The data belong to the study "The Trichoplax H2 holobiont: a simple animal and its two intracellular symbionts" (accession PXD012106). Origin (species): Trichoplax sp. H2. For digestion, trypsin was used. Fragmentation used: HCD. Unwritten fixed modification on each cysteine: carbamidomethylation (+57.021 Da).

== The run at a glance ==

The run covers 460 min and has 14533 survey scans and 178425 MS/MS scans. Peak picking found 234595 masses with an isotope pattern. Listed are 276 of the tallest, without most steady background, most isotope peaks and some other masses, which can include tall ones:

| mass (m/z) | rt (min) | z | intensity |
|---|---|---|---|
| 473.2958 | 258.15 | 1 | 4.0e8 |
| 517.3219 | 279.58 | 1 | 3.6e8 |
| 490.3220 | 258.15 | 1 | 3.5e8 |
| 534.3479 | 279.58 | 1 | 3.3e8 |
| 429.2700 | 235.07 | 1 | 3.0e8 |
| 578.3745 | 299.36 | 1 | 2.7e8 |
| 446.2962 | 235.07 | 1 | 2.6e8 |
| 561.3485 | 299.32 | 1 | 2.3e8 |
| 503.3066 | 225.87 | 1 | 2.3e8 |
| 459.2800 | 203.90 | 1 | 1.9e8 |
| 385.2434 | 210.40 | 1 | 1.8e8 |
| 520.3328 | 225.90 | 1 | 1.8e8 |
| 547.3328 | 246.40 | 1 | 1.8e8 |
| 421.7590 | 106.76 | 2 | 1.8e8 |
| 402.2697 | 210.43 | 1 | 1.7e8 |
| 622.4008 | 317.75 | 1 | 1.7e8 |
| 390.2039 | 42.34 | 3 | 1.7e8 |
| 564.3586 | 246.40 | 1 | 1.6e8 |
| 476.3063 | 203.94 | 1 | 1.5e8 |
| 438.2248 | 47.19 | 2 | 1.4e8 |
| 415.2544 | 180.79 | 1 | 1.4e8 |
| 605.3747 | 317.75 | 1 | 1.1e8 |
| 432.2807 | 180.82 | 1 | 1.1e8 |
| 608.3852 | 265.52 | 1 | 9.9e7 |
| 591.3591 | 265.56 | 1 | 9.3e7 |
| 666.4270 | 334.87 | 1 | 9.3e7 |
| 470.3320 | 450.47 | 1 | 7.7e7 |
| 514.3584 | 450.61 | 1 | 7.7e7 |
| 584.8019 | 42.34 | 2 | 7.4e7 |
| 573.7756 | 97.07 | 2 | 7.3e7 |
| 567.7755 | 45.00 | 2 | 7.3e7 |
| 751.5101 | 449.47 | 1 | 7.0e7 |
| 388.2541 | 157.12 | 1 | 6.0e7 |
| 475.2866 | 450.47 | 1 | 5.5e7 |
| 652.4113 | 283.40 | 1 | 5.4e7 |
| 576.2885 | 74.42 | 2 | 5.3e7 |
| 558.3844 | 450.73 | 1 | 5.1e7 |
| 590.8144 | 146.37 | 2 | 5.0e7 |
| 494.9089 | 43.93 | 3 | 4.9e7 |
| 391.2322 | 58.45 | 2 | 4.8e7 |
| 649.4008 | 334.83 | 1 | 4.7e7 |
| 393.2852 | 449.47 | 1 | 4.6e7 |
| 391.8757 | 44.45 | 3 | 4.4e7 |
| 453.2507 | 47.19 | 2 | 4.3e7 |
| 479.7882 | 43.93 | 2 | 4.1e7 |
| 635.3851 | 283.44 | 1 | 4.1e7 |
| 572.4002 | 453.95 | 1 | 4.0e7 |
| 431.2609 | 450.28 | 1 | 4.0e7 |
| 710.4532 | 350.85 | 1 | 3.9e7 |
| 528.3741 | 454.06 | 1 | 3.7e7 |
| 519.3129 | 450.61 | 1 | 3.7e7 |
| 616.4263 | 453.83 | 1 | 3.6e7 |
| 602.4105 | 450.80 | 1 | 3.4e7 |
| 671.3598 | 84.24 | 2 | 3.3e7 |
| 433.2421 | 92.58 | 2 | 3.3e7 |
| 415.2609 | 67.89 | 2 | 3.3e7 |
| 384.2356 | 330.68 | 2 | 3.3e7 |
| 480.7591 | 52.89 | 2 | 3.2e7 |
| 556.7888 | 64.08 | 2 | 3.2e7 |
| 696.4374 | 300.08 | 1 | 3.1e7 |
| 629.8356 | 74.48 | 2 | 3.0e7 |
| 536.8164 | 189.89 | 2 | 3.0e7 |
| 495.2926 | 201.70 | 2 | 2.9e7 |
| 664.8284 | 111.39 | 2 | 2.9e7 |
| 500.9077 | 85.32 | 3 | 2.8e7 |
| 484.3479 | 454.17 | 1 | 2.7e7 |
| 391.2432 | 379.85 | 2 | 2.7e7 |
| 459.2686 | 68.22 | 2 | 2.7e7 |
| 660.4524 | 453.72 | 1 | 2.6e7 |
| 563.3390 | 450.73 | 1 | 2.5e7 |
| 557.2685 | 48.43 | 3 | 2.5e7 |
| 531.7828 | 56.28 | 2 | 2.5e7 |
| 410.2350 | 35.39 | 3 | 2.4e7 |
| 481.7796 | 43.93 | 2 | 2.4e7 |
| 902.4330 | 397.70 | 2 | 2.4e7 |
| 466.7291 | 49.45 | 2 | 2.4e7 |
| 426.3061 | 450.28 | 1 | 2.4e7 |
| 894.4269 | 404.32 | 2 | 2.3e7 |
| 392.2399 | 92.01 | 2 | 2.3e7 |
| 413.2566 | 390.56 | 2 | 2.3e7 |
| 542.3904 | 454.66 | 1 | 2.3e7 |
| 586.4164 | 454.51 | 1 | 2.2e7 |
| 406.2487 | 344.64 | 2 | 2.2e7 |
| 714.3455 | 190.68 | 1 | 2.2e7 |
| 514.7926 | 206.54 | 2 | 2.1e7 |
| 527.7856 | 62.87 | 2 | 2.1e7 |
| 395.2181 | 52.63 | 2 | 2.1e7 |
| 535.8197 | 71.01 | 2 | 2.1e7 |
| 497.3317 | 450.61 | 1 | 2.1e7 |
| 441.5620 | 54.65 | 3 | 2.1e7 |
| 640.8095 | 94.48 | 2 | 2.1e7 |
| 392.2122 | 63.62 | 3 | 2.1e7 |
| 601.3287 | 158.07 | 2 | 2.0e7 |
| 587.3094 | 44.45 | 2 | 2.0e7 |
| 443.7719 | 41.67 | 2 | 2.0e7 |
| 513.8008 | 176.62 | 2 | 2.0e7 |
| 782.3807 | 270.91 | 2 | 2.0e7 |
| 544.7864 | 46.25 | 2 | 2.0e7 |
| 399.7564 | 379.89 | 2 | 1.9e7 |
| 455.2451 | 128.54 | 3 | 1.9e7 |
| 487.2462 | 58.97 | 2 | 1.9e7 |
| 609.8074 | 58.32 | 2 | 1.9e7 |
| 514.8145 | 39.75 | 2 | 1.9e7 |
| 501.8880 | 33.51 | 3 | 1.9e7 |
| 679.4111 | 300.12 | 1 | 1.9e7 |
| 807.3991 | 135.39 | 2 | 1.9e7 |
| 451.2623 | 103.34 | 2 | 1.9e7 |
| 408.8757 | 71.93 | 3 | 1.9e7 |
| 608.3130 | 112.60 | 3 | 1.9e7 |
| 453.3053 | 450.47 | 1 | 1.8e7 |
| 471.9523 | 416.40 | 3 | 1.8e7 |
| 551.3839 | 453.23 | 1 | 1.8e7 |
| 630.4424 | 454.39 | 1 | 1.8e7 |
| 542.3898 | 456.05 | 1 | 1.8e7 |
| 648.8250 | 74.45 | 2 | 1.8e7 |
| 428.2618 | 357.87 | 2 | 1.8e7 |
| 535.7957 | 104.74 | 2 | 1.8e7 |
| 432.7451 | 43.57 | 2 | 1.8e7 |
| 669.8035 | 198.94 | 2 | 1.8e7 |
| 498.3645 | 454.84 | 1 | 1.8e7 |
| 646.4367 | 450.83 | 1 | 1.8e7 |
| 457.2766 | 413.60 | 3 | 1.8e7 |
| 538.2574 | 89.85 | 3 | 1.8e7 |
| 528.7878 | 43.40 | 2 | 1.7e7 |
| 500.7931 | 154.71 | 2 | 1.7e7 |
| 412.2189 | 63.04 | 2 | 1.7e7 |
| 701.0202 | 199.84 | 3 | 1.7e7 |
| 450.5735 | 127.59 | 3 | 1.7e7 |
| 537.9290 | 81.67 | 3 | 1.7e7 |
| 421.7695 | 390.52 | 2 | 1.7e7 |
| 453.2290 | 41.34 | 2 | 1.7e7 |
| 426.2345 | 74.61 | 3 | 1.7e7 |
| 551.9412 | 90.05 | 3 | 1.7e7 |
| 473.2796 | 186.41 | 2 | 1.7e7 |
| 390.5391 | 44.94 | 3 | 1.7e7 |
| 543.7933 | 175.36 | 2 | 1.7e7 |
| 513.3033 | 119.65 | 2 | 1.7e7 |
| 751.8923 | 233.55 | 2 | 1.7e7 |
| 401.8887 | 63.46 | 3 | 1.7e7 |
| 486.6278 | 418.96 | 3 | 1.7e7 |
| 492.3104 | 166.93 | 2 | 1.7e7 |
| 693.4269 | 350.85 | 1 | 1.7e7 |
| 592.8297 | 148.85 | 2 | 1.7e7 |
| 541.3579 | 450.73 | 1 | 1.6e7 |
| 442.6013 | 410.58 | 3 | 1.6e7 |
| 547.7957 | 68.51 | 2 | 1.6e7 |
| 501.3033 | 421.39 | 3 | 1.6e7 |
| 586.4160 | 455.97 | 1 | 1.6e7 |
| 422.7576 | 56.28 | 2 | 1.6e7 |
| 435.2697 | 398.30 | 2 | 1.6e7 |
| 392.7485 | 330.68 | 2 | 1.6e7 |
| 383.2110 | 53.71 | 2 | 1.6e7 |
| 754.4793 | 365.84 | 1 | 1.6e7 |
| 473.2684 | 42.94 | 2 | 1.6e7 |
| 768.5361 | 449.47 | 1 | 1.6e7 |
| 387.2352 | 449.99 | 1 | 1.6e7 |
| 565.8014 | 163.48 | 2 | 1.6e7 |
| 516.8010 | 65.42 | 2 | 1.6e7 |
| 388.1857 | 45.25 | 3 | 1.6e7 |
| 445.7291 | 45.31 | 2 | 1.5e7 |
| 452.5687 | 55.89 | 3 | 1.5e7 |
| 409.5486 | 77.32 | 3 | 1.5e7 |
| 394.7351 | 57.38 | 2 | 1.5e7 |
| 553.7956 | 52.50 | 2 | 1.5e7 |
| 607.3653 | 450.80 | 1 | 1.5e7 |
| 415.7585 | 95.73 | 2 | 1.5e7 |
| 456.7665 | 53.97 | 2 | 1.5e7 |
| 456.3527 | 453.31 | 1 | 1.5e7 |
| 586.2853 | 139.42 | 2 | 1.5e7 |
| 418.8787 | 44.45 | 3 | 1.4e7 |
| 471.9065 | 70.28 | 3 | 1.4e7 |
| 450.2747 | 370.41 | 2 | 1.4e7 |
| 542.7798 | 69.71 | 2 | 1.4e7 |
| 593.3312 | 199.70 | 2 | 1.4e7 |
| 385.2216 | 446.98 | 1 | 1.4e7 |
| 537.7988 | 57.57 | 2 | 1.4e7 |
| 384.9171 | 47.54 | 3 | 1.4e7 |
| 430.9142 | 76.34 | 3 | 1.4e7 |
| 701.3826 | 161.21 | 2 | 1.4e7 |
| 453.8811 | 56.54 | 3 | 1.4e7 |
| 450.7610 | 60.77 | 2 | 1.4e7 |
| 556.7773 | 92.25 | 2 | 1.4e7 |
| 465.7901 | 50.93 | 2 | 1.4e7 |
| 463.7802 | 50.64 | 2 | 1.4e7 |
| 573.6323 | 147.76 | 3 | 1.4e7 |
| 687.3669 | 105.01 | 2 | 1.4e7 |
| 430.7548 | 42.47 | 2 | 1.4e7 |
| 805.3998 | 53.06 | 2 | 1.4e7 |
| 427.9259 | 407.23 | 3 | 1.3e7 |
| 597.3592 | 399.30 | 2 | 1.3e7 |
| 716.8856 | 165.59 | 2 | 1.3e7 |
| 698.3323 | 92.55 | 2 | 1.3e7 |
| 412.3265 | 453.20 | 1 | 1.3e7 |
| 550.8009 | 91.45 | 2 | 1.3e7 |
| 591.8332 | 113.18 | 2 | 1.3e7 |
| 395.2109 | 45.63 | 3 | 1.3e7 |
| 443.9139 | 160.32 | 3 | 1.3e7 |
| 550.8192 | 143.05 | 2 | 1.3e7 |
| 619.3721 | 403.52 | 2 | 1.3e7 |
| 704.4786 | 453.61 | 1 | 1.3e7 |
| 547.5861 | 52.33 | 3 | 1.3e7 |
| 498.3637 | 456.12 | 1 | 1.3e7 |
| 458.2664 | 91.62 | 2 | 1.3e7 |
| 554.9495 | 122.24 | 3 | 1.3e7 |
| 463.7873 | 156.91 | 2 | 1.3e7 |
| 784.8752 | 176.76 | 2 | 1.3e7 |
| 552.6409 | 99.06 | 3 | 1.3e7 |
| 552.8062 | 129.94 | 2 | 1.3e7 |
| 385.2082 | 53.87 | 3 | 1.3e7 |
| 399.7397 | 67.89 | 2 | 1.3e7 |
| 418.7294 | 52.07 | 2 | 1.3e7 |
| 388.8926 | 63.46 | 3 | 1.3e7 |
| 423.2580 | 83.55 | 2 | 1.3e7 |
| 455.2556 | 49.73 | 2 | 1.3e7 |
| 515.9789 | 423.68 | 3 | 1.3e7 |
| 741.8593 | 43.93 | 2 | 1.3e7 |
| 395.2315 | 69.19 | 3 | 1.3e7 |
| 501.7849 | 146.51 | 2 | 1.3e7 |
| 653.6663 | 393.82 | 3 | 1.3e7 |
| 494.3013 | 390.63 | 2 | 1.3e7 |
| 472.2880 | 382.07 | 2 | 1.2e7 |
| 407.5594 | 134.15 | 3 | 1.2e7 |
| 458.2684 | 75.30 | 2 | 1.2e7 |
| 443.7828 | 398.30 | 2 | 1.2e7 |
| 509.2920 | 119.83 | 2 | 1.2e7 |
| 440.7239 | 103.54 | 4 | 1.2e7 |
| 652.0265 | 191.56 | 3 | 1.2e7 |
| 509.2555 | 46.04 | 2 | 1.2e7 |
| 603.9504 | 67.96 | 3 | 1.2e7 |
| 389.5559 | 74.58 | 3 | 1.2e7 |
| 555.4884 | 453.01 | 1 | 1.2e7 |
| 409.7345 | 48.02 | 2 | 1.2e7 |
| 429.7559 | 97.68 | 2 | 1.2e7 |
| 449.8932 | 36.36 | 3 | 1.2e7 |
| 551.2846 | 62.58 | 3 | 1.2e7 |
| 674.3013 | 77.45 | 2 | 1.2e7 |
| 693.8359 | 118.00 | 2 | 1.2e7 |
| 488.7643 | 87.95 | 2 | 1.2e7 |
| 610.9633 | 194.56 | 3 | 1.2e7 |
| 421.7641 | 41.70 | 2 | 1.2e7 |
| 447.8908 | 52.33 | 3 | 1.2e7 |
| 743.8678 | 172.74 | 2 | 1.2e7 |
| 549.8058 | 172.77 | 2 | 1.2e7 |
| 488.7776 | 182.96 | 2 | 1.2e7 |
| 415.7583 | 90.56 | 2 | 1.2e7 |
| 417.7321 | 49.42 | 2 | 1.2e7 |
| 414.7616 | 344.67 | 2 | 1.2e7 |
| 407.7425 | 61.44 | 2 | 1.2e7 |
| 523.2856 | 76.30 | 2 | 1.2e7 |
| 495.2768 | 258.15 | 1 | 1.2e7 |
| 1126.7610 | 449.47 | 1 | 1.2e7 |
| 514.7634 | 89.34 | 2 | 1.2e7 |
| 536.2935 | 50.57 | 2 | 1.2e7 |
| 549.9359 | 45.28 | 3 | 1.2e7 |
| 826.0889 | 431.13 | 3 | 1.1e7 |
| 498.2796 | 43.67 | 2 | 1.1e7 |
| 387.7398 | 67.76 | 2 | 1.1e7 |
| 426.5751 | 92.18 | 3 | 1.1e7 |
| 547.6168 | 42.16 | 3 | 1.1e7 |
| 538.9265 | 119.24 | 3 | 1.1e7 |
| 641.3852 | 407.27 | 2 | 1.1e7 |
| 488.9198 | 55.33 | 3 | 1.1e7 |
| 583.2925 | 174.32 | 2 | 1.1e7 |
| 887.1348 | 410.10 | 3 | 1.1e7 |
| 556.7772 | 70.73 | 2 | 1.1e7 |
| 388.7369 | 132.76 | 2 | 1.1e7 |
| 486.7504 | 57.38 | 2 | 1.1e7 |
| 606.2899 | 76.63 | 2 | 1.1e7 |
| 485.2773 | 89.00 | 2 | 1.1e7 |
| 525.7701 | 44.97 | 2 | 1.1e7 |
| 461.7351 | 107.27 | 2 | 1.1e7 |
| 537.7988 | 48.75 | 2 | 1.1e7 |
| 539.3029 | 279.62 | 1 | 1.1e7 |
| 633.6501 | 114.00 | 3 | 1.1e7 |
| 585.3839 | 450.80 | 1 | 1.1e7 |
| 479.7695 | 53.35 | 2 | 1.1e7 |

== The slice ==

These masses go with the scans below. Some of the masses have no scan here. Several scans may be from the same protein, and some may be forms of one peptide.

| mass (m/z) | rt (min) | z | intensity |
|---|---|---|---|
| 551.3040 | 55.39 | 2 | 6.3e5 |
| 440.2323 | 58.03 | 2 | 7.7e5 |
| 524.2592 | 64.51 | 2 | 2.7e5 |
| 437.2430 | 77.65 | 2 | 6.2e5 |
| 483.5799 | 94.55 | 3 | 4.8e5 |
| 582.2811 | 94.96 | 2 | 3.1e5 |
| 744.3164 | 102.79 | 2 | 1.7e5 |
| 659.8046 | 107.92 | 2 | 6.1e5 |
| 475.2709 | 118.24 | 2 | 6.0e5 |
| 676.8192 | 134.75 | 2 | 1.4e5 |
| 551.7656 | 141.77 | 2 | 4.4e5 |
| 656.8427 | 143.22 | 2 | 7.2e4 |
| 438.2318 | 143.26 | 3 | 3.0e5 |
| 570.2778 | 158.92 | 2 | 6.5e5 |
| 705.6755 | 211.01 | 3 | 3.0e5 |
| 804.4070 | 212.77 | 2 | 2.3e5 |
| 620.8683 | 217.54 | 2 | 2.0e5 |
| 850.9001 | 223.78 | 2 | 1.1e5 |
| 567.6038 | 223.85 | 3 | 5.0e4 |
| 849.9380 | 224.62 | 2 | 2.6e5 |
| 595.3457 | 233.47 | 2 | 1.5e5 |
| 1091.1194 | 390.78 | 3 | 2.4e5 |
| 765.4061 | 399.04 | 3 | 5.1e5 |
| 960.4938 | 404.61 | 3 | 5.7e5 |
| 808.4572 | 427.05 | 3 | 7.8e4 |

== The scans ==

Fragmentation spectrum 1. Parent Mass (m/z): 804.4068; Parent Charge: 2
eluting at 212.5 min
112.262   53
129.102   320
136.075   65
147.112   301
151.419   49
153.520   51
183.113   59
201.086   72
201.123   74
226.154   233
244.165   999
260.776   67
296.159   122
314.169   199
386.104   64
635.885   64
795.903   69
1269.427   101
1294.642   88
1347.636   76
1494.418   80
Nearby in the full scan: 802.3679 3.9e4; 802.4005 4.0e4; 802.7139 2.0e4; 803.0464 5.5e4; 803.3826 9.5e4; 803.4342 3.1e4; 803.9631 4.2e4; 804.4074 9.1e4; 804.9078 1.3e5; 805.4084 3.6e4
Peptide call: (+42.01)-ASLSTFHYQSSLPK
Confidence in the match: fairly confident, 90%
Lower-ranked matches: none close
Protein: Choline/carnitine acyltransferase domain-containing protein (TRIADDRAFT_31807, B3S9R5, Trichoplax adhaerens)
Matched peaks: 129.102 is y1-H2O | 136.075 is Y immonium | 147.112 is y1 | 183.113 is SL-H2O internal | 201.086 is b2 | 201.123 is SL internal | 226.154 is y2-H2O | 244.165 is y2 | 296.159 is b3-H2O | 314.169 is b3 | 1294.642 is y11

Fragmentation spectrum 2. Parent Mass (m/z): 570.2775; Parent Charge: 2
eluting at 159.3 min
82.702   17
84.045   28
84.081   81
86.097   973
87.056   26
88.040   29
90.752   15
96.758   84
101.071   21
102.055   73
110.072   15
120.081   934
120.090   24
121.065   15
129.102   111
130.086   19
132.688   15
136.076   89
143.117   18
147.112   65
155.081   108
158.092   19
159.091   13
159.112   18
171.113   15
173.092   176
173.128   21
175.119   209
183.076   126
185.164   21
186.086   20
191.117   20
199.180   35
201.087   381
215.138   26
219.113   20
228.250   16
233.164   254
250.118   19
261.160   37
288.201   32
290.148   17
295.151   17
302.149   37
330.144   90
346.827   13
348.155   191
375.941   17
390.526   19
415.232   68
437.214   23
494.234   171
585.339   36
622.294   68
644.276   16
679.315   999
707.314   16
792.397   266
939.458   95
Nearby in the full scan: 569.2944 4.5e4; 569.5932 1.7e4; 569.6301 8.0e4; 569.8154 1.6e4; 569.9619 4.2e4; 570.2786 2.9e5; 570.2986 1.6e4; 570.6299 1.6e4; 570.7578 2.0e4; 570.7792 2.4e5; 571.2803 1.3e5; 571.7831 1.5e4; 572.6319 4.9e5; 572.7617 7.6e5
Peptide call: EAFIGQGFDR
Confidence in the match: confident, 99%
Lower-ranked matches: none close
Protein: Choline/carnitine acyltransferase domain-containing protein (TRIADDRAFT_31807, B3S9R5, Trichoplax adhaerens)
Matched peaks: 84.045 is E-H2O immonium | 86.097 is L/I immonium | 88.040 is D immonium | 101.071 is Q immonium | 102.055 is a1 | 120.081 is F immonium | 143.117 is IG-CO internal | 158.092 is y1-NH3 | 171.113 is IG internal | 173.092 is a2 | 175.119 is y1 | 183.076 is b2-H2O | 186.086 is GQ internal | 191.117 is AF-CO internal | 201.087 is b2 | 219.113 is AF internal | 233.164 is FI-CO internal | 261.160 is FI internal | 290.148 is y2 | 330.144 is b3-H2O | 348.155 is b3 | 437.214 is y3 | 494.234 is y4 | 622.294 is y5 | 679.315 is y6 | 792.397 is y7 | 939.458 is y8

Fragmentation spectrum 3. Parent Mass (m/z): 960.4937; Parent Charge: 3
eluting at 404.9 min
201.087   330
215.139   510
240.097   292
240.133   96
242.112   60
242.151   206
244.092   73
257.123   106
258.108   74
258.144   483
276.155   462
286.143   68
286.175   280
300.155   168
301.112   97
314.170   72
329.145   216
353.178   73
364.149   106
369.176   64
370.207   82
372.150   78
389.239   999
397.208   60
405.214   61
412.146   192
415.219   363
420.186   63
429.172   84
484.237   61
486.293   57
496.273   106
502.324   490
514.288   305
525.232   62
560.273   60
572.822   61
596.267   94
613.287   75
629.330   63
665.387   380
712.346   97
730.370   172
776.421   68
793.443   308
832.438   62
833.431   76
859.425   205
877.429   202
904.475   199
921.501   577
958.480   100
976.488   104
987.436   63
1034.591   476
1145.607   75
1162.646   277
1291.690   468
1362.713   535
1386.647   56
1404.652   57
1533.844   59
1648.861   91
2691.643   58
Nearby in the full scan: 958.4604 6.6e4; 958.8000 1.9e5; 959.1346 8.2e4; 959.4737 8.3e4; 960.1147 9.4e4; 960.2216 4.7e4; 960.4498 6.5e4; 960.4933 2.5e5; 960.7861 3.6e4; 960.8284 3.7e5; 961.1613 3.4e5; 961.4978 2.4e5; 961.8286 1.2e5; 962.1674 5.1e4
Peptide call: TLAEVSEFVQQDGLAEQIQQYILEK
Confidence in the match: confident, 99%
Lower-ranked matches: none close
Protein: Choline/carnitine acyltransferase domain-containing protein (TRIADDRAFT_31807, B3S9R5, Trichoplax adhaerens)
Matched peaks: 201.087 is AE internal | 215.139 is b2 | 240.097 is EQ-H2O internal | 242.151 is QI internal | 244.092 is QD internal | 257.123 is QQ internal | 258.108 is EQ internal | 258.144 is y2-H2O | 276.155 is y2 | 286.175 is b3 | 300.155 is AEV internal | 301.112 is QDG internal | 314.170 is LAE internal | 329.145 is AEQ internal | 364.149 is SEF internal | 370.207 is QIQ internal | 372.150 is QQD internal | 389.239 is y3 | 397.208 is b4-H2O | 405.214 is QYI internal | 415.219 is b4 | 420.186 is QQY internal | 429.172 is QQDG internal | 486.293 is a5 | 496.273 is b5-H2O | 502.324 is y4 | 514.288 is b5 | 572.822 is y9-H2O++ | 665.387 is y5 | 712.346 is b7-H2O | 730.370 is b7 | 776.421 is y6-NH3 | 793.443 is y6 | 859.425 is b8-H2O | 877.429 is b8 | 904.475 is y7-NH3 | 921.501 is y7 | 958.480 is b9-H2O | 976.488 is b9 | 1034.591 is y8 | 1145.607 is y9-NH3 | 1162.646 is y9 | 1291.690 is y10 | 1362.713 is y11 | 1386.647 is b13-H2O | 1404.652 is b13

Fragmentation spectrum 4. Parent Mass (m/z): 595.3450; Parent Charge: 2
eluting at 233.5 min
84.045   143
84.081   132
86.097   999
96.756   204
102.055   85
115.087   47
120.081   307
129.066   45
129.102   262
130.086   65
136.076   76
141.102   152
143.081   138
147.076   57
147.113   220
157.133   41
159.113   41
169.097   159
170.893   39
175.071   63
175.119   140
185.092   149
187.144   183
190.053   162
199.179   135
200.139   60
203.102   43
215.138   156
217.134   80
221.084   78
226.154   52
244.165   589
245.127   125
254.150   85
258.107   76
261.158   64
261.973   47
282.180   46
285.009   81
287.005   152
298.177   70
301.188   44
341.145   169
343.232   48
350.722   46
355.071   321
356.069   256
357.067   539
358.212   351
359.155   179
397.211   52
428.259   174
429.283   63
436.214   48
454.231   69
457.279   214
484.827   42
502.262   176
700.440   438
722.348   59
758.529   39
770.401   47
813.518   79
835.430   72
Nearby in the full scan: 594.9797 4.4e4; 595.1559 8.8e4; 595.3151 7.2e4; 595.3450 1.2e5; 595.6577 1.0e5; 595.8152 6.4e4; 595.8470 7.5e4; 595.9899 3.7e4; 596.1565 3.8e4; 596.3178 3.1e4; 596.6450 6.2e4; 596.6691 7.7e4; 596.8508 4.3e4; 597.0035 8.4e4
Peptide call: SSTTLPFLVPK
Confidence in the match: confident, 99%
Lower-ranked matches: none close
Protein: TOG domain-containing protein (TRIADDRAFT_58366, B3S1W8, Trichoplax adhaerens)
Matched peaks: 84.081 is K-NH3 immonium | 86.097 is L/I immonium | 120.081 is F immonium | 129.102 is y1-H2O | 130.086 is y1-NH3 | 147.076 is a2 | 147.113 is y1 | 175.071 is b2 | 226.154 is y2-H2O | 244.165 is y2 | 258.107 is b3-H2O | 343.232 is y3 | 350.722 is y6++ | 358.212 is LPF internal | 359.155 is b4-H2O | 457.279 is PFLV internal | 700.440 is y6 | 813.518 is y7

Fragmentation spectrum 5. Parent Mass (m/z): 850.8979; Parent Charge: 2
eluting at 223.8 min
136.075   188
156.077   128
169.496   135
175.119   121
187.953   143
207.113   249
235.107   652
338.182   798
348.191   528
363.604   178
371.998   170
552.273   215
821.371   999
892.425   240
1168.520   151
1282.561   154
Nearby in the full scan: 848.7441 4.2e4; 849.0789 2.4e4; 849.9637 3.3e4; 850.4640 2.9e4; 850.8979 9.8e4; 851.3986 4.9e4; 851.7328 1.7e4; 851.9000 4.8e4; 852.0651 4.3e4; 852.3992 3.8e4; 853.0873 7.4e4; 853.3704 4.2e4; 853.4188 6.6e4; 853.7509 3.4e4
Peptide call: AYLANFEAPGDVDYR
Confidence in the match: confident, 99%
Lower-ranked matches: none close
Protein: EF-hand domain-containing protein (TRIADDRAFT_58829, B3S3S5, Trichoplax adhaerens)
Matched peaks: 136.075 is Y immonium | 175.119 is y1 | 207.113 is a2 | 235.107 is b2 | 338.182 is y2 | 348.191 is b3 | 552.273 is y4 | 821.371 is y7 | 892.425 is y8 | 1168.520 is y10 | 1282.561 is y11

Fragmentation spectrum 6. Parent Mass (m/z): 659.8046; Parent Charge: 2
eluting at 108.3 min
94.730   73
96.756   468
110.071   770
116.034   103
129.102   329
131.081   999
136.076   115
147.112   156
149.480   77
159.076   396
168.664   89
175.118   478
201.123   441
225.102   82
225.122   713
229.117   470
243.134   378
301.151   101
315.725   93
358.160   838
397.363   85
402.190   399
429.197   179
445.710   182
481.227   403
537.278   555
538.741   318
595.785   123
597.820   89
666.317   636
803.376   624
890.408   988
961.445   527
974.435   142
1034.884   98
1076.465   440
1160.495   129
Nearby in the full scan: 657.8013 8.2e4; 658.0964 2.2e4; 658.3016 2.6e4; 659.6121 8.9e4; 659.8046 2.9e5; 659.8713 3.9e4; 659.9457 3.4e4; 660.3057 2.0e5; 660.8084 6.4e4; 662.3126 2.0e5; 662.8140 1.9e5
Peptide call: (+42.01)-SIDASHESQFR
Confidence in the match: confident, 99%
Lower-ranked matches: none close
Protein: EF-hand domain-containing protein (TRIADDRAFT_58829, B3S3S5, Trichoplax adhaerens)
Matched peaks: 110.071 is H immonium | 131.081 is AS-CO internal | 159.076 is AS internal | 175.118 is y1 | 201.123 is ID-CO internal | 225.122 is b2-H2O | 229.117 is ID internal | 243.134 is b2 | 358.160 is b3 | 402.190 is y6++ | 429.197 is b4 | 445.710 is y7++ | 481.227 is y8++ | 537.278 is y4 | 538.741 is y9++ | 666.317 is y5 | 803.376 is y6 | 890.408 is y7 | 961.445 is y8 | 1076.465 is y9

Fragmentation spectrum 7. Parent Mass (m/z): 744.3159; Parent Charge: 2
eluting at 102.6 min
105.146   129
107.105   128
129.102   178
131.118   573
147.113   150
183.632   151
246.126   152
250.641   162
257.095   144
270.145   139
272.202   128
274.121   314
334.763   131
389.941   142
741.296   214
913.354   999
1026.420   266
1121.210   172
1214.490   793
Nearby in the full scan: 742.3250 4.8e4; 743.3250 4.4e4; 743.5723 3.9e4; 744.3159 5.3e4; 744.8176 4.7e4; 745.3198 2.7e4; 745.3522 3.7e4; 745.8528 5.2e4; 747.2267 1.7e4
Peptide call: LCSTLGDENCYR
Confidence in the match: fairly confident, 90%
Lower-ranked matches: none close
Protein: TOG domain-containing protein (TRIADDRAFT_58366, B3S1W8, Trichoplax adhaerens)
Matched peaks: 246.126 is a2 | 274.121 is b2 | 741.296 is y5 | 913.354 is y7 | 1026.420 is y8 | 1214.490 is y10

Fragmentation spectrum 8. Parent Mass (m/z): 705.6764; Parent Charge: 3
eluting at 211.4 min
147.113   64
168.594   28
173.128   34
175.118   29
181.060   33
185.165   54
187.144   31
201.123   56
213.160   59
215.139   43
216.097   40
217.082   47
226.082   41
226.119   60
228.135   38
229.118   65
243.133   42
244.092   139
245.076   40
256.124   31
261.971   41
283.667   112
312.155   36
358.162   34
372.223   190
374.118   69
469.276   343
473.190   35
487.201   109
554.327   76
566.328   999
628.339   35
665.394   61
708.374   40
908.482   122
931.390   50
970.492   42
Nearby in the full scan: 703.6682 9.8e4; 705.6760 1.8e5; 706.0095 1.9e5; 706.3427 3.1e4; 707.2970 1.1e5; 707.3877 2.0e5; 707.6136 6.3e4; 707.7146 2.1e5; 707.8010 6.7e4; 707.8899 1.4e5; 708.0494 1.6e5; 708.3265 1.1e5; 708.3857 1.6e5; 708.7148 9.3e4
Peptide call: IDEEVSEEYLNEVPPPQK
Confidence in the match: confident, 99%
Lower-ranked matches: none close
Protein: Choline/carnitine acyltransferase domain-containing protein (TRIADDRAFT_31807, B3S9R5, Trichoplax adhaerens)
Matched peaks: 147.113 is y1 | 201.123 is a2 | 216.097 is NE-CO internal | 217.082 is SE internal | 226.082 is NE-H2O internal | 226.119 is PQ internal | 228.135 is LN internal | 229.118 is b2 | 244.092 is NE internal | 245.076 is DE internal | 283.667 is y5++ | 358.162 is b3 | 372.223 is y3 | 374.118 is DEE internal | 469.276 is y4 | 473.190 is DEEV internal | 487.201 is b4 | 566.328 is y5 | 665.394 is y6 | 908.482 is y8 | 931.390 is b8

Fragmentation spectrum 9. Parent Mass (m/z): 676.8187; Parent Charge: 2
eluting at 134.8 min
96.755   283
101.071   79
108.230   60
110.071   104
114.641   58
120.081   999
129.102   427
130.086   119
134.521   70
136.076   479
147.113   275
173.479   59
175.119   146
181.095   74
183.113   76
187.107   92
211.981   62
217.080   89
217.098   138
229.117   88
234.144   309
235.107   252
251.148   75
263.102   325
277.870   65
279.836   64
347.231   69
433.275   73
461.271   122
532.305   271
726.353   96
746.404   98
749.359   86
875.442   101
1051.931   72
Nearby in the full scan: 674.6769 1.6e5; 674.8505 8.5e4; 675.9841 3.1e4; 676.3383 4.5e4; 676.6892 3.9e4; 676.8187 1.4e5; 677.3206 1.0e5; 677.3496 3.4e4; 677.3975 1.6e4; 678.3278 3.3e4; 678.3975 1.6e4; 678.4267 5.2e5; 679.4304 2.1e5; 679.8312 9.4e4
Peptide call: FDTNEDVANLSK
Confidence in the match: confident, 99%
Lower-ranked matches: none close
Protein: TOG domain-containing protein (TRIADDRAFT_58366, B3S1W8, Trichoplax adhaerens)
Matched peaks: 120.081 is F immonium | 129.102 is y1-H2O | 130.086 is y1-NH3 | 147.113 is y1 | 217.080 is DT internal | 234.144 is y2 | 235.107 is a2 | 263.102 is b2 | 347.231 is y3 | 461.271 is y4 | 532.305 is y5 | 746.404 is y7 | 875.442 is y8

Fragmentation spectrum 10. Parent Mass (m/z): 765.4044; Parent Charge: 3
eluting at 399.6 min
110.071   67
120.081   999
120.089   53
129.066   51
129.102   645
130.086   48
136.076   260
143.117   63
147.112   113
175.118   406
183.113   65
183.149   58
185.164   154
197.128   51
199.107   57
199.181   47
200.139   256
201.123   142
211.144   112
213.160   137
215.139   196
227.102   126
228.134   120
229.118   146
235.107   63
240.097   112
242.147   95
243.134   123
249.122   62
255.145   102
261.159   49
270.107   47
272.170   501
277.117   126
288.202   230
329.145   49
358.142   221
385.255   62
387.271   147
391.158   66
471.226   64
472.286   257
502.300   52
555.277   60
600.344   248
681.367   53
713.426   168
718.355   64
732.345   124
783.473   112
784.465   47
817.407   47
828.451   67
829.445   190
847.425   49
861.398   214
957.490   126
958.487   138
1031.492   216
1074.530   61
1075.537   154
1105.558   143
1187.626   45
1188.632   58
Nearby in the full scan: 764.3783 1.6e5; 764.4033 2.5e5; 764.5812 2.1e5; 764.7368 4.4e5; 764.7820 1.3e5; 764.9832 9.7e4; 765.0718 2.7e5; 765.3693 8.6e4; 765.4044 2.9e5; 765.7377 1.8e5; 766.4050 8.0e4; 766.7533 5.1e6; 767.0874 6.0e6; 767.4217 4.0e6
Peptide call: VLPEMIPILEQGIEDDDVIR
Confidence in the match: fairly confident, 90%
Lower-ranked matches: none close
Protein: TOG domain-containing protein (TRIADDRAFT_58366, B3S1W8, Trichoplax adhaerens)
Matched peaks: 175.118 is y1 | 185.164 is a2 | 213.160 is b2 | 288.202 is y2 | 387.271 is y3 | 502.300 is y4 | 732.345 is y6 | 861.398 is y7 | 1031.492 is y9
Probable co-eluting peptide: KLFEAEQLDLFEDIQSLPR/3 at m/z 764.40, with 272.170 is y2 | 385.255 is y3 | 472.286 is y4 | 600.344 is y5 | 713.426 is y6 | 828.451 is y7 | 1187.626 is b10

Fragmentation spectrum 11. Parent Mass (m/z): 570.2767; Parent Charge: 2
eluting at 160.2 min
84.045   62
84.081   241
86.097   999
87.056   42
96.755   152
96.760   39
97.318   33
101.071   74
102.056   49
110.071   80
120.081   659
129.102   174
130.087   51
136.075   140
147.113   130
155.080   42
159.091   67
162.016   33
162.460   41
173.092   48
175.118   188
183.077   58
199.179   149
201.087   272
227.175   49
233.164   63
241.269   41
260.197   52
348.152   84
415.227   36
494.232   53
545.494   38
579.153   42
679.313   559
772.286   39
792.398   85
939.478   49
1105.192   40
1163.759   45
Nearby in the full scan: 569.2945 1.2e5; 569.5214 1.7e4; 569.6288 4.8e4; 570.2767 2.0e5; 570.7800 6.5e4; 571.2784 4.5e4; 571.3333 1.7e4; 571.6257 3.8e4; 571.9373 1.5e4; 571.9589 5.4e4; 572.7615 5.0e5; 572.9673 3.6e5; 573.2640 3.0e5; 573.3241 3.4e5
Same precursor as scan 2. Recurring here: scan 2's b2, b3, y1, y4, y6, y7 and y8.
Peptide call: EAFIGQGFDR
Confidence in the match: confident, 99%
Lower-ranked matches: none close
Protein: Choline/carnitine acyltransferase domain-containing protein (TRIADDRAFT_31807, B3S9R5, Trichoplax adhaerens)
Matched peaks: 84.045 is E-H2O immonium | 86.097 is L/I immonium | 101.071 is Q immonium | 102.056 is a1 | 120.081 is F immonium | 173.092 is a2 | 175.118 is y1 | 183.077 is b2-H2O | 201.087 is b2 | 348.152 is b3 | 494.232 is y4 | 679.313 is y6 | 792.398 is y7 | 939.478 is y8

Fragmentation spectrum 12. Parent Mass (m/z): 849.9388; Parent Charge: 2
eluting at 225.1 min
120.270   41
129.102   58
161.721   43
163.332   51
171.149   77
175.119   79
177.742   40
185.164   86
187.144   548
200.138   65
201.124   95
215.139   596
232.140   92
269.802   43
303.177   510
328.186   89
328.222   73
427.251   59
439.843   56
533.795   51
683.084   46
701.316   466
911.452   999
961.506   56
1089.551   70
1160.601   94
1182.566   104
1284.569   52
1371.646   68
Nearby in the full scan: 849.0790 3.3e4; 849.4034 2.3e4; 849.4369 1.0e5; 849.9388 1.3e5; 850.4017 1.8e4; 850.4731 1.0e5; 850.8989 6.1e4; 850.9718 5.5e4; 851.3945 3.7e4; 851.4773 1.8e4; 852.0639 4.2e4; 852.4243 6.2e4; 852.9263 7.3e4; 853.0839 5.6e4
Peptide call: not identified

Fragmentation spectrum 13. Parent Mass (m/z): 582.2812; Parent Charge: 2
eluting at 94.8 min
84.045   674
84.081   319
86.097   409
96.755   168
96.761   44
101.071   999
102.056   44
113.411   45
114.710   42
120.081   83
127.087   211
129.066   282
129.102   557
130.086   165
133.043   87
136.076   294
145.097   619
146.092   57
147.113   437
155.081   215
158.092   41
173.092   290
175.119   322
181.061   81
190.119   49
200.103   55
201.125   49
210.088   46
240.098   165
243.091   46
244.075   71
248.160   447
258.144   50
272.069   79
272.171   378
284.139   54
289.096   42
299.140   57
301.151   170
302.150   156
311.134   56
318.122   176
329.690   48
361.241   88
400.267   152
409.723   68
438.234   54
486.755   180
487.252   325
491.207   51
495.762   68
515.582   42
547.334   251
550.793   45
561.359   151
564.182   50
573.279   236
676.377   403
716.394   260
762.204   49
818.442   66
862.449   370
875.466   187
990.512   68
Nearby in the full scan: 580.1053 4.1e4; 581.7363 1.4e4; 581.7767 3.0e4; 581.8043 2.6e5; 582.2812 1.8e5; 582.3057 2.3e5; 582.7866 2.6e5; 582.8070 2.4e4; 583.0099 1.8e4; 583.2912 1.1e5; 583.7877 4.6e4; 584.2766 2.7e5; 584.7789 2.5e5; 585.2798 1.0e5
Peptide call: QCGPCSIITK
Confidence in the match: confident, 99%
Lower-ranked matches: none close
Protein: FYVE-type domain-containing protein (TRIADDRAFT_62050, B3SCP5, Trichoplax adhaerens)
Matched peaks: 84.045 is Q-NH3 immonium | 84.081 is K-NH3 immonium | 86.097 is L/I immonium | 101.071 is a1 | 129.102 is y1-H2O | 130.086 is y1-NH3 | 133.043 is C(cam) immonium | 147.113 is y1 | 248.160 is y2 | 272.069 is b2-NH3 | 289.096 is b2 | 318.122 is a3 | 361.241 is y3 | 409.723 is y7++ | 438.234 is y8++ | 561.359 is y5 | 573.279 is precursor-H2O++ | 818.442 is y7 | 875.466 is y8
Probable co-eluting peptide: TAQWEFKPR/2 at m/z 581.80, with 173.092 is b2 | 175.119 is y1 | 272.171 is y2 | 301.151 is b3 | 400.267 is y3 | 547.334 is y4 | 676.377 is y5 | 862.449 is y6 | 990.512 is y7

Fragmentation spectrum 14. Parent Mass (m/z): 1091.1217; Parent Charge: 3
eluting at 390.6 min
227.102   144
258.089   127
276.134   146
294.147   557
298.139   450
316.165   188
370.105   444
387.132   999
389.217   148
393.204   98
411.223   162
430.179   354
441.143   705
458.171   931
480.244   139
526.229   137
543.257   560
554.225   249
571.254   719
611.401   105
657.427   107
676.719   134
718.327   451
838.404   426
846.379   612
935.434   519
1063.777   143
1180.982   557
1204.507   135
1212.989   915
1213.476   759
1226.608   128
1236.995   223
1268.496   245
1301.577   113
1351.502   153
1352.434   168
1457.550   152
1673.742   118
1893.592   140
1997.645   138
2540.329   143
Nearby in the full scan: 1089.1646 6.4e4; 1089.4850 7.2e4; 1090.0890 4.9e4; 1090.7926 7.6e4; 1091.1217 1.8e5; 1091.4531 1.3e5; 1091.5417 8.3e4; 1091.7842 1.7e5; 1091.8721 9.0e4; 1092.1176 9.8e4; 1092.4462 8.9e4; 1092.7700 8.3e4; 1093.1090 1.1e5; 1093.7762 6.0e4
Peptide call: no reliable match

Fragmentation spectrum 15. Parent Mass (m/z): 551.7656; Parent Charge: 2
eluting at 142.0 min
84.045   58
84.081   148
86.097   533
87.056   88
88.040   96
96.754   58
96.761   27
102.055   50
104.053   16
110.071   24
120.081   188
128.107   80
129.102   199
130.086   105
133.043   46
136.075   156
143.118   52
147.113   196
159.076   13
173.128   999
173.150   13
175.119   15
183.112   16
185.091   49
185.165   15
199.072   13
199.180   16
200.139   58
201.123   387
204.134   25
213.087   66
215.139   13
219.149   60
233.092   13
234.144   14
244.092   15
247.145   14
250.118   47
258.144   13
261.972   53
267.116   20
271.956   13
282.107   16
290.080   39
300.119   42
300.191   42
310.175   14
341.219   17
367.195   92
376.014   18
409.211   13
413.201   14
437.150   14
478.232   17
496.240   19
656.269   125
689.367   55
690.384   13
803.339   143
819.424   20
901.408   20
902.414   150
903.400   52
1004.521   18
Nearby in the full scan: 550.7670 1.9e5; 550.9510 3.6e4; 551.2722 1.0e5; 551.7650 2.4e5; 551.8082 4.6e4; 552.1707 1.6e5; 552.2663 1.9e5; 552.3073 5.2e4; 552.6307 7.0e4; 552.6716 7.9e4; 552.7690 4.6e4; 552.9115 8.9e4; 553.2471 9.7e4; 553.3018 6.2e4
Peptide call: SIVFCEYGK
Confidence in the match: confident, 99%
Lower-ranked matches: none close
Protein: Choline/carnitine acyltransferase domain-containing protein (TRIADDRAFT_31807, B3S9R5, Trichoplax adhaerens)
Matched peaks: 84.045 is E-H2O immonium | 84.081 is K-NH3 immonium | 86.097 is L/I immonium | 102.055 is E immonium | 120.081 is F immonium | 129.102 is y1-H2O | 130.086 is y1-NH3 | 133.043 is C(cam) immonium | 136.075 is Y immonium | 147.113 is y1 | 173.128 is a2 | 183.112 is b2-H2O | 201.123 is b2 | 204.134 is y2 | 219.149 is VF-CO internal | 247.145 is VF internal | 290.080 is CE internal | 300.191 is b3 | 367.195 is y3 | 437.150 is FCE internal | 478.232 is y4-H2O | 496.240 is y4 | 656.269 is y5 | 803.339 is y6 | 902.414 is y7

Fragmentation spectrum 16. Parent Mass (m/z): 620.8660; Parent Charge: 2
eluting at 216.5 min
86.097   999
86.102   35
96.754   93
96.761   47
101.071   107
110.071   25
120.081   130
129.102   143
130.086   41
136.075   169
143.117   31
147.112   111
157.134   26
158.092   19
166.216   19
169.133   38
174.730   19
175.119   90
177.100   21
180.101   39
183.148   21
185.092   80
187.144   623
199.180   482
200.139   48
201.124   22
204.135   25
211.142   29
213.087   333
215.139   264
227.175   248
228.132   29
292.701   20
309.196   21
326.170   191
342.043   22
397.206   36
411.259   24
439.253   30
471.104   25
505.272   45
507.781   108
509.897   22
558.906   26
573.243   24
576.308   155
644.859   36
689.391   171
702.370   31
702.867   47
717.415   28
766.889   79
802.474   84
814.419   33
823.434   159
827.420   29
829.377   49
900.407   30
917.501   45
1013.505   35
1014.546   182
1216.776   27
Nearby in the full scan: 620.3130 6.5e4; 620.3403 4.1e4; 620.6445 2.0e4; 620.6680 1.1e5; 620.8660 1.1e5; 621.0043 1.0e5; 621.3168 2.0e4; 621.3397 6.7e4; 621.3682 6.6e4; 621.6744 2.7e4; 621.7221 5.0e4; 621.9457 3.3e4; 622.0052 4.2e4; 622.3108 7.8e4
Peptide call: LLPDIIATTQR
Confidence in the match: confident, 99%
Lower-ranked matches: none close
Protein: TOG domain-containing protein (TRIADDRAFT_58366, B3S1W8, Trichoplax adhaerens)
Matched peaks: 86.097 is L/I immonium | 101.071 is Q immonium | 158.092 is y1-NH3 | 175.119 is y1 | 183.148 is LP-CO internal | 185.092 is PD-CO internal | 199.180 is a2 | 211.142 is LP internal | 213.087 is PD internal | 227.175 is b2 | 326.170 is LPD internal | 411.259 is a4 | 439.253 is b4 | 505.272 is y4 | 507.781 is y9++ | 576.308 is y5 | 689.391 is y6 | 802.474 is y7 | 917.501 is y8 | 1014.546 is y9

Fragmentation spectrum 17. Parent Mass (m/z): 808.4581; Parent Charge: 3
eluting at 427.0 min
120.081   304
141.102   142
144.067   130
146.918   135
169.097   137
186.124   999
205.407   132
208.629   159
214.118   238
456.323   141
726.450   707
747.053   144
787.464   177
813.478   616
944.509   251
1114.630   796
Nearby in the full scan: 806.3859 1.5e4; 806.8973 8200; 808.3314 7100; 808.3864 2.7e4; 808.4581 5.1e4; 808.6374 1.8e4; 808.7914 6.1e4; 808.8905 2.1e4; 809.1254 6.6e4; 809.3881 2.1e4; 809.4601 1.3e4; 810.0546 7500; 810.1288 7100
Peptide call: NVTAEQLDVLLLGLMSPEVILR
Confidence in the match: tentative, 60%
Lower-ranked matches: anything else, tentative, 40%
Protein: TOG domain-containing protein (TRIADDRAFT_58366, B3S1W8, Trichoplax adhaerens), if the peptide is right
Matched peaks: 186.124 is a2 | 214.118 is b2 | 726.450 is y6 | 813.478 is y7 | 944.509 is y8 | 1114.630 is y10

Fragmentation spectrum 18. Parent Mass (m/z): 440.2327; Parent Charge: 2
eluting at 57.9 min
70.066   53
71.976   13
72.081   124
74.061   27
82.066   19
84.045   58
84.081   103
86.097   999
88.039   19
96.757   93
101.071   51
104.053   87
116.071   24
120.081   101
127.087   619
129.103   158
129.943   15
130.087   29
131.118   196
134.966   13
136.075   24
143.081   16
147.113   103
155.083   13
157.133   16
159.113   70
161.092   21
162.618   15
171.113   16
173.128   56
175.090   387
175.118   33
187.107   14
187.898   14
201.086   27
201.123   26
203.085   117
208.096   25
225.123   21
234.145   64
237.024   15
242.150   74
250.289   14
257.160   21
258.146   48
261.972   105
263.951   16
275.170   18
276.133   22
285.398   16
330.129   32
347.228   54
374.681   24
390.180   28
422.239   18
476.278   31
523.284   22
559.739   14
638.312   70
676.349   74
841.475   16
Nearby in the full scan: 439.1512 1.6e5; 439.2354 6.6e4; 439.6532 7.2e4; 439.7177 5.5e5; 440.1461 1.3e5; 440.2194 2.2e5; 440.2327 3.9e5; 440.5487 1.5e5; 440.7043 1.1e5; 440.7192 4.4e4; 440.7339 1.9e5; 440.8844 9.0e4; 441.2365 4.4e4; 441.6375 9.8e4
Peptide call: LQDTFQK
Confidence in the match: confident, 99%
Lower-ranked matches: none close
Protein: Choline/carnitine acyltransferase domain-containing protein (TRIADDRAFT_31807, B3S9R5, Trichoplax adhaerens)
Matched peaks: 74.061 is T immonium | 84.045 is Q-NH3 immonium | 84.081 is K-NH3 immonium | 86.097 is L/I immonium | 88.039 is D immonium | 101.071 is Q immonium | 120.081 is F immonium | 129.103 is y1-H2O | 130.087 is y1-NH3 | 147.113 is y1 | 225.123 is b2-NH3 | 242.150 is b2 | 257.160 is y2-H2O | 258.146 is y2-NH3 | 275.170 is y2 | 374.681 is y6-H2O++ | 422.239 is y3 | 523.284 is y4 | 638.312 is y5

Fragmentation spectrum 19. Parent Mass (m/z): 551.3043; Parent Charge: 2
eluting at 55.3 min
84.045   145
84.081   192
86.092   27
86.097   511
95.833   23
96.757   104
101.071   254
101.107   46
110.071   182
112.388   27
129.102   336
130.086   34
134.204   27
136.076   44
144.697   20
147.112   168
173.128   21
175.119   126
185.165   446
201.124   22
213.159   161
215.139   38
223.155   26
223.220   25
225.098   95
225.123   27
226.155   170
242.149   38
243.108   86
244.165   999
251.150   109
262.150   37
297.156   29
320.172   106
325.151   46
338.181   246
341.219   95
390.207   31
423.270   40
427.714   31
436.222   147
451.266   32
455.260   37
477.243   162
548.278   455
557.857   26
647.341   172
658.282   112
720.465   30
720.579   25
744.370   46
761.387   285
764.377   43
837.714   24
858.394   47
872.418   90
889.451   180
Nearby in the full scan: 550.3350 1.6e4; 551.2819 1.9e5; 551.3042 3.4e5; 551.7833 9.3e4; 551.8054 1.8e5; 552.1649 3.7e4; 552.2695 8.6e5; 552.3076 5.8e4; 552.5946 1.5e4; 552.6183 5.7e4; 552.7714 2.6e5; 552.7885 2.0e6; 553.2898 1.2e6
Peptide call: VLQNVASQSR
Confidence in the match: confident, 99%
Lower-ranked matches: none close
Protein: TOG domain-containing protein (TRIADDRAFT_58366, B3S1W8, Trichoplax adhaerens)
Matched peaks: 84.045 is Q-NH3 immonium | 86.097 is L/I immonium | 101.071 is Q immonium | 175.119 is y1 | 185.165 is a2 | 213.159 is b2 | 242.149 is LQ internal | 243.108 is QN internal | 262.150 is y2 | 341.219 is b3 | 390.207 is y3 | 436.222 is y8-H2O++ | 455.260 is b4 | 477.243 is y4 | 548.278 is y5 | 647.341 is y6 | 744.370 is y7-NH3 | 761.387 is y7 | 872.418 is y8-NH3 | 889.451 is y8

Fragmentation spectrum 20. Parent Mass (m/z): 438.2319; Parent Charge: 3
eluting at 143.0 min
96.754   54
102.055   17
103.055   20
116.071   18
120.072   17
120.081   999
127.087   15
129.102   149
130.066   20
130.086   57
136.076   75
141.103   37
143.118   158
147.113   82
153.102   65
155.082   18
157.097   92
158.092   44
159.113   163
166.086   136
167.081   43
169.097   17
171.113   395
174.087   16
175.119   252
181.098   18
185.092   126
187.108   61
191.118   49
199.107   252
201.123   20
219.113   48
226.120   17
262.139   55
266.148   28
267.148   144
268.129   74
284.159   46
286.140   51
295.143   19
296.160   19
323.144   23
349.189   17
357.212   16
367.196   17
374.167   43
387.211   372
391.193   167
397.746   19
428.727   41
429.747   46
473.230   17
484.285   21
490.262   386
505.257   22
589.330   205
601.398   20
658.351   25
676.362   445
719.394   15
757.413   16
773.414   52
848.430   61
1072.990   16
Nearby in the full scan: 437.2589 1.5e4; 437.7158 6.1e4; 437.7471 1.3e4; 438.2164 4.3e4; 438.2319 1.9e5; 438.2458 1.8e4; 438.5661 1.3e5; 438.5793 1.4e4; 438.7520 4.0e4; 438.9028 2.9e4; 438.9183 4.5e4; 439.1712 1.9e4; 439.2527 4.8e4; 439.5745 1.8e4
Peptide call: FFAVETIKDDK
Confidence in the match: confident, 98%
Lower-ranked matches: none close
Protein: Choline/carnitine acyltransferase domain-containing protein (TRIADDRAFT_31807, B3S9R5, Trichoplax adhaerens)
Matched peaks: 102.055 is E immonium | 120.081 is F immonium | 129.102 is y1-H2O | 130.086 is y1-NH3 | 147.113 is y1 | 262.139 is y2 | 267.148 is a2 | 295.143 is b2 | 357.212 is IKD internal | 505.257 is y4 | 719.394 is y6 | 848.430 is y7

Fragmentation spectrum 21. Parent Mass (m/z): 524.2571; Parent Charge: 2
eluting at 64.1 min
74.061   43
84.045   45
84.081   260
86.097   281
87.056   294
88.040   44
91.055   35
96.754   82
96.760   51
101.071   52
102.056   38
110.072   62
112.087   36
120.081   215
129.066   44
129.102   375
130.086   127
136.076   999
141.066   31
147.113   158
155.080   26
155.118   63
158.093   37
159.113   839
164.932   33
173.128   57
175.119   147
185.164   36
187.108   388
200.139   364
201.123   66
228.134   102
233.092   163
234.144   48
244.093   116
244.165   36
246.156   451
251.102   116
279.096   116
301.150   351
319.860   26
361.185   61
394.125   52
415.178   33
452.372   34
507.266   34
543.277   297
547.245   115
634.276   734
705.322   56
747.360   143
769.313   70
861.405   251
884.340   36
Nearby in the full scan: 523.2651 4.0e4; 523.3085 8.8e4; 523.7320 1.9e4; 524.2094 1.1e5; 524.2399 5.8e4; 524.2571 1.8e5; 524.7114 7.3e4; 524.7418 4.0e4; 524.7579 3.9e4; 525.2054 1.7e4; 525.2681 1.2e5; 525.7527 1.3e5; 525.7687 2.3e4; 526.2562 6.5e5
Peptide call: SVNISADDAR
Confidence in the match: confident, 99%
Lower-ranked matches: none close
Protein: TOG domain-containing protein (TRIADDRAFT_58366, B3S1W8, Trichoplax adhaerens)
Matched peaks: 86.097 is L/I immonium | 87.056 is N immonium | 88.040 is D immonium | 112.087 is R-NH3 immonium | 158.093 is y1-NH3 | 159.113 is a2 | 173.128 is IS-CO internal | 175.119 is y1 | 187.108 is b2 | 200.139 is NI-CO internal | 201.123 is IS internal | 228.134 is NI internal | 246.156 is y2 | 301.150 is b3 | 361.185 is y3 | 547.245 is y5 | 634.276 is y6 | 747.360 is y7 | 861.405 is y8

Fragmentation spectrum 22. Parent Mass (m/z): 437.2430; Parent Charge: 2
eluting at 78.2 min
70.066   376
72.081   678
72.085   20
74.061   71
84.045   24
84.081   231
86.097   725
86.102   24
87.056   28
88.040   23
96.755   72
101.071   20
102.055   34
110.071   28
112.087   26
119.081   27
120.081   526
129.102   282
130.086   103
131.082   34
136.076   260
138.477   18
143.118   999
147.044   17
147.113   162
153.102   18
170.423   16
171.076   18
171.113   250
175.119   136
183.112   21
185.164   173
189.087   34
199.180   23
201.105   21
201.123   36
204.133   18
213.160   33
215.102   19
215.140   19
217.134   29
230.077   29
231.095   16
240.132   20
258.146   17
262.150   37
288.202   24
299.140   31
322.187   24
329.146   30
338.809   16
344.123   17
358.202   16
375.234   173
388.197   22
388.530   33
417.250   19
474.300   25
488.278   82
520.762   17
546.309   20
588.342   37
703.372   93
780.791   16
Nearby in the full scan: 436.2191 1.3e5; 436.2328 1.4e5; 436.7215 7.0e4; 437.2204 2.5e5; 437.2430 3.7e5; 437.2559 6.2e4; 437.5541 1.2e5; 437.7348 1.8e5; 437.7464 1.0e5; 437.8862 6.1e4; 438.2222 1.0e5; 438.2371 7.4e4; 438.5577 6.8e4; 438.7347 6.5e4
Peptide call: AVDNVLSR
Confidence in the match: leaning, 80%
Lower-ranked matches: anything else, doubtful, 20%
Protein: Choline/carnitine acyltransferase domain-containing protein (TRIADDRAFT_31807, B3S9R5, Trichoplax adhaerens), if the peptide is right
Matched peaks: 72.081 is V immonium | 86.097 is L/I immonium | 87.056 is N immonium | 88.040 is D immonium | 112.087 is R-NH3 immonium | 143.118 is a2 | 153.102 is b2-H2O | 171.113 is b2 | 175.119 is y1 | 183.112 is LS-H2O internal | 185.164 is VL-CO internal | 201.123 is LS internal | 213.160 is VL internal | 215.102 is VD internal | 230.077 is DN internal | 258.146 is a3 | 262.150 is y2 | 329.146 is VDN internal | 375.234 is y3 | 474.300 is y4 | 588.342 is y5 | 703.372 is y6

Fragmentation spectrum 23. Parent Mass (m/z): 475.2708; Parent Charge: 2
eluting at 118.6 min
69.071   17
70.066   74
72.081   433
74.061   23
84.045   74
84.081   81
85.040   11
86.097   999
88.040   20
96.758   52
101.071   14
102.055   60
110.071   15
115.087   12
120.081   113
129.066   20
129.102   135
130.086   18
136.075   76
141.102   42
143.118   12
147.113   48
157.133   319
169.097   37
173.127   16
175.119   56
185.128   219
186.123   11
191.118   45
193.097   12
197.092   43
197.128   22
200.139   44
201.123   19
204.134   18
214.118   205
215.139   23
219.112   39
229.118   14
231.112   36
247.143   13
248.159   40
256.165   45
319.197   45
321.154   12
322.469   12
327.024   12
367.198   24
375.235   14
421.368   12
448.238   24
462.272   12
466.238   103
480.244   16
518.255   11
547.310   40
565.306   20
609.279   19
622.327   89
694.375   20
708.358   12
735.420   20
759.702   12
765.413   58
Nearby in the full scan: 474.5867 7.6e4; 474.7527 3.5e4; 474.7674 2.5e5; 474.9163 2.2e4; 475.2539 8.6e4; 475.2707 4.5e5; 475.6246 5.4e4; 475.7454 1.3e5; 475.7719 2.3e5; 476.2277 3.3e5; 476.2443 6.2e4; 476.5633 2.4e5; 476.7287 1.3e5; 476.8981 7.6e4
Peptide call: LAAFVEATK
Confidence in the match: confident, 99%
Lower-ranked matches: none close
Protein: Choline/carnitine acyltransferase domain-containing protein (TRIADDRAFT_31807, B3S9R5, Trichoplax adhaerens)
Matched peaks: 72.081 is V immonium | 74.061 is T immonium | 84.045 is E-H2O immonium | 84.081 is K-NH3 immonium | 86.097 is L/I immonium | 102.055 is E immonium | 120.081 is F immonium | 129.102 is y1-H2O | 130.086 is y1-NH3 | 147.113 is y1 | 157.133 is a2 | 185.128 is b2 | 191.118 is AF-CO internal | 201.123 is VE-CO internal | 219.112 is AF internal | 229.118 is VE internal | 247.143 is FV internal | 248.159 is y2 | 256.165 is b3 | 319.197 is y3 | 448.238 is y4 | 547.310 is y5 | 694.375 is y6 | 765.413 is y7

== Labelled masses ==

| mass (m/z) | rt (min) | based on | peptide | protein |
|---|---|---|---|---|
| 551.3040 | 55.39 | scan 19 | VLQNVASQSR | TOG domain-containing protein (B3S1W8) |
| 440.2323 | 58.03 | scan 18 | LQDTFQK | Choline/carnitine acyltransferase domain-containing protein (B3S9R5) |
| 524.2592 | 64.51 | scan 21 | SVNISADDAR | TOG domain-containing protein (B3S1W8) |
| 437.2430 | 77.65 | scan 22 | AVDNVLSR (uncertain) | Choline/carnitine acyltransferase domain-containing protein (B3S9R5), if the peptide is right |
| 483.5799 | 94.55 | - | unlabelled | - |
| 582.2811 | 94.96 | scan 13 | QCGPCSIITK | FYVE-type domain-containing protein (B3SCP5) |
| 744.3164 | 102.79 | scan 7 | LCSTLGDENCYR | TOG domain-containing protein (B3S1W8) |
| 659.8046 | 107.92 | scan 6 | (+42.01)-SIDASHESQFR | EF-hand domain-containing protein (B3S3S5) |
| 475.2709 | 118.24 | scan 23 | LAAFVEATK | Choline/carnitine acyltransferase domain-containing protein (B3S9R5) |
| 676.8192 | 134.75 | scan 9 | FDTNEDVANLSK | TOG domain-containing protein (B3S1W8) |
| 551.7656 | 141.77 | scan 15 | SIVFCEYGK | Choline/carnitine acyltransferase domain-containing protein (B3S9R5) |
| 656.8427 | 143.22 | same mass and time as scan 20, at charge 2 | FFAVETIKDDK | Choline/carnitine acyltransferase domain-containing protein (B3S9R5) |
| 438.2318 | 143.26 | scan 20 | FFAVETIKDDK | Choline/carnitine acyltransferase domain-containing protein (B3S9R5) |
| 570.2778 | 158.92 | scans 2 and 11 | EAFIGQGFDR | Choline/carnitine acyltransferase domain-containing protein (B3S9R5) |
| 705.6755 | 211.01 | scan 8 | IDEEVSEEYLNEVPPPQK | Choline/carnitine acyltransferase domain-containing protein (B3S9R5) |
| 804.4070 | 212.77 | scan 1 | (+42.01)-ASLSTFHYQSSLPK | Choline/carnitine acyltransferase domain-containing protein (B3S9R5) |
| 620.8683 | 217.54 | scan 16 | LLPDIIATTQR | TOG domain-containing protein (B3S1W8) |
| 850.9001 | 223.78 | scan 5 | AYLANFEAPGDVDYR | EF-hand domain-containing protein (B3S3S5) |
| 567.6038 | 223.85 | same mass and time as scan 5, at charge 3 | AYLANFEAPGDVDYR | EF-hand domain-containing protein (B3S3S5) |
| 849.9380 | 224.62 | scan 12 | unlabelled | - |
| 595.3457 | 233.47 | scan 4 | SSTTLPFLVPK | TOG domain-containing protein (B3S1W8) |
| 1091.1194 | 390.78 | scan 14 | unlabelled | - |
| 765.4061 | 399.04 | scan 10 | VLPEMIPILEQGIEDDDVIR | TOG domain-containing protein (B3S1W8) |
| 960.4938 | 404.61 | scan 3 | TLAEVSEFVQQDGLAEQIQQYILEK | Choline/carnitine acyltransferase domain-containing protein (B3S9R5) |
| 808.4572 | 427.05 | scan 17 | NVTAEQLDVLLLGLMSPEVILR (uncertain) | TOG domain-containing protein (B3S1W8), if the peptide is right |

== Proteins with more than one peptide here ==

- Scans 1, 2, 3, 8, 11, 15, 18, 20 and 23: 8 peptides of Choline/carnitine acyltransferase domain-containing protein (TRIADDRAFT_31807, B3S9R5, Trichoplax adhaerens). These scans cover residues 2-15, 21-27, 44-68, 190-200, 352-369, 400-408, 482-490 and 498-507 of its 615 residues. Scan 22 may belong here too.
- Scans 4, 7, 9, 10, 16, 19 and 21: 7 peptides of TOG domain-containing protein (TRIADDRAFT_58366, B3S1W8, Trichoplax adhaerens). These scans cover residues 924-935, 979-988, 1003-1014, 1612-1622, 1836-1855, 1951-1961 and 2478-2487 of its 2499 residues. Scan 17 may belong here too.
- Scans 5 and 6: 2 peptides of EF-hand domain-containing protein (TRIADDRAFT_58829, B3S3S5, Trichoplax adhaerens). These scans cover residues 2-12 and 141-155 of its 194 residues.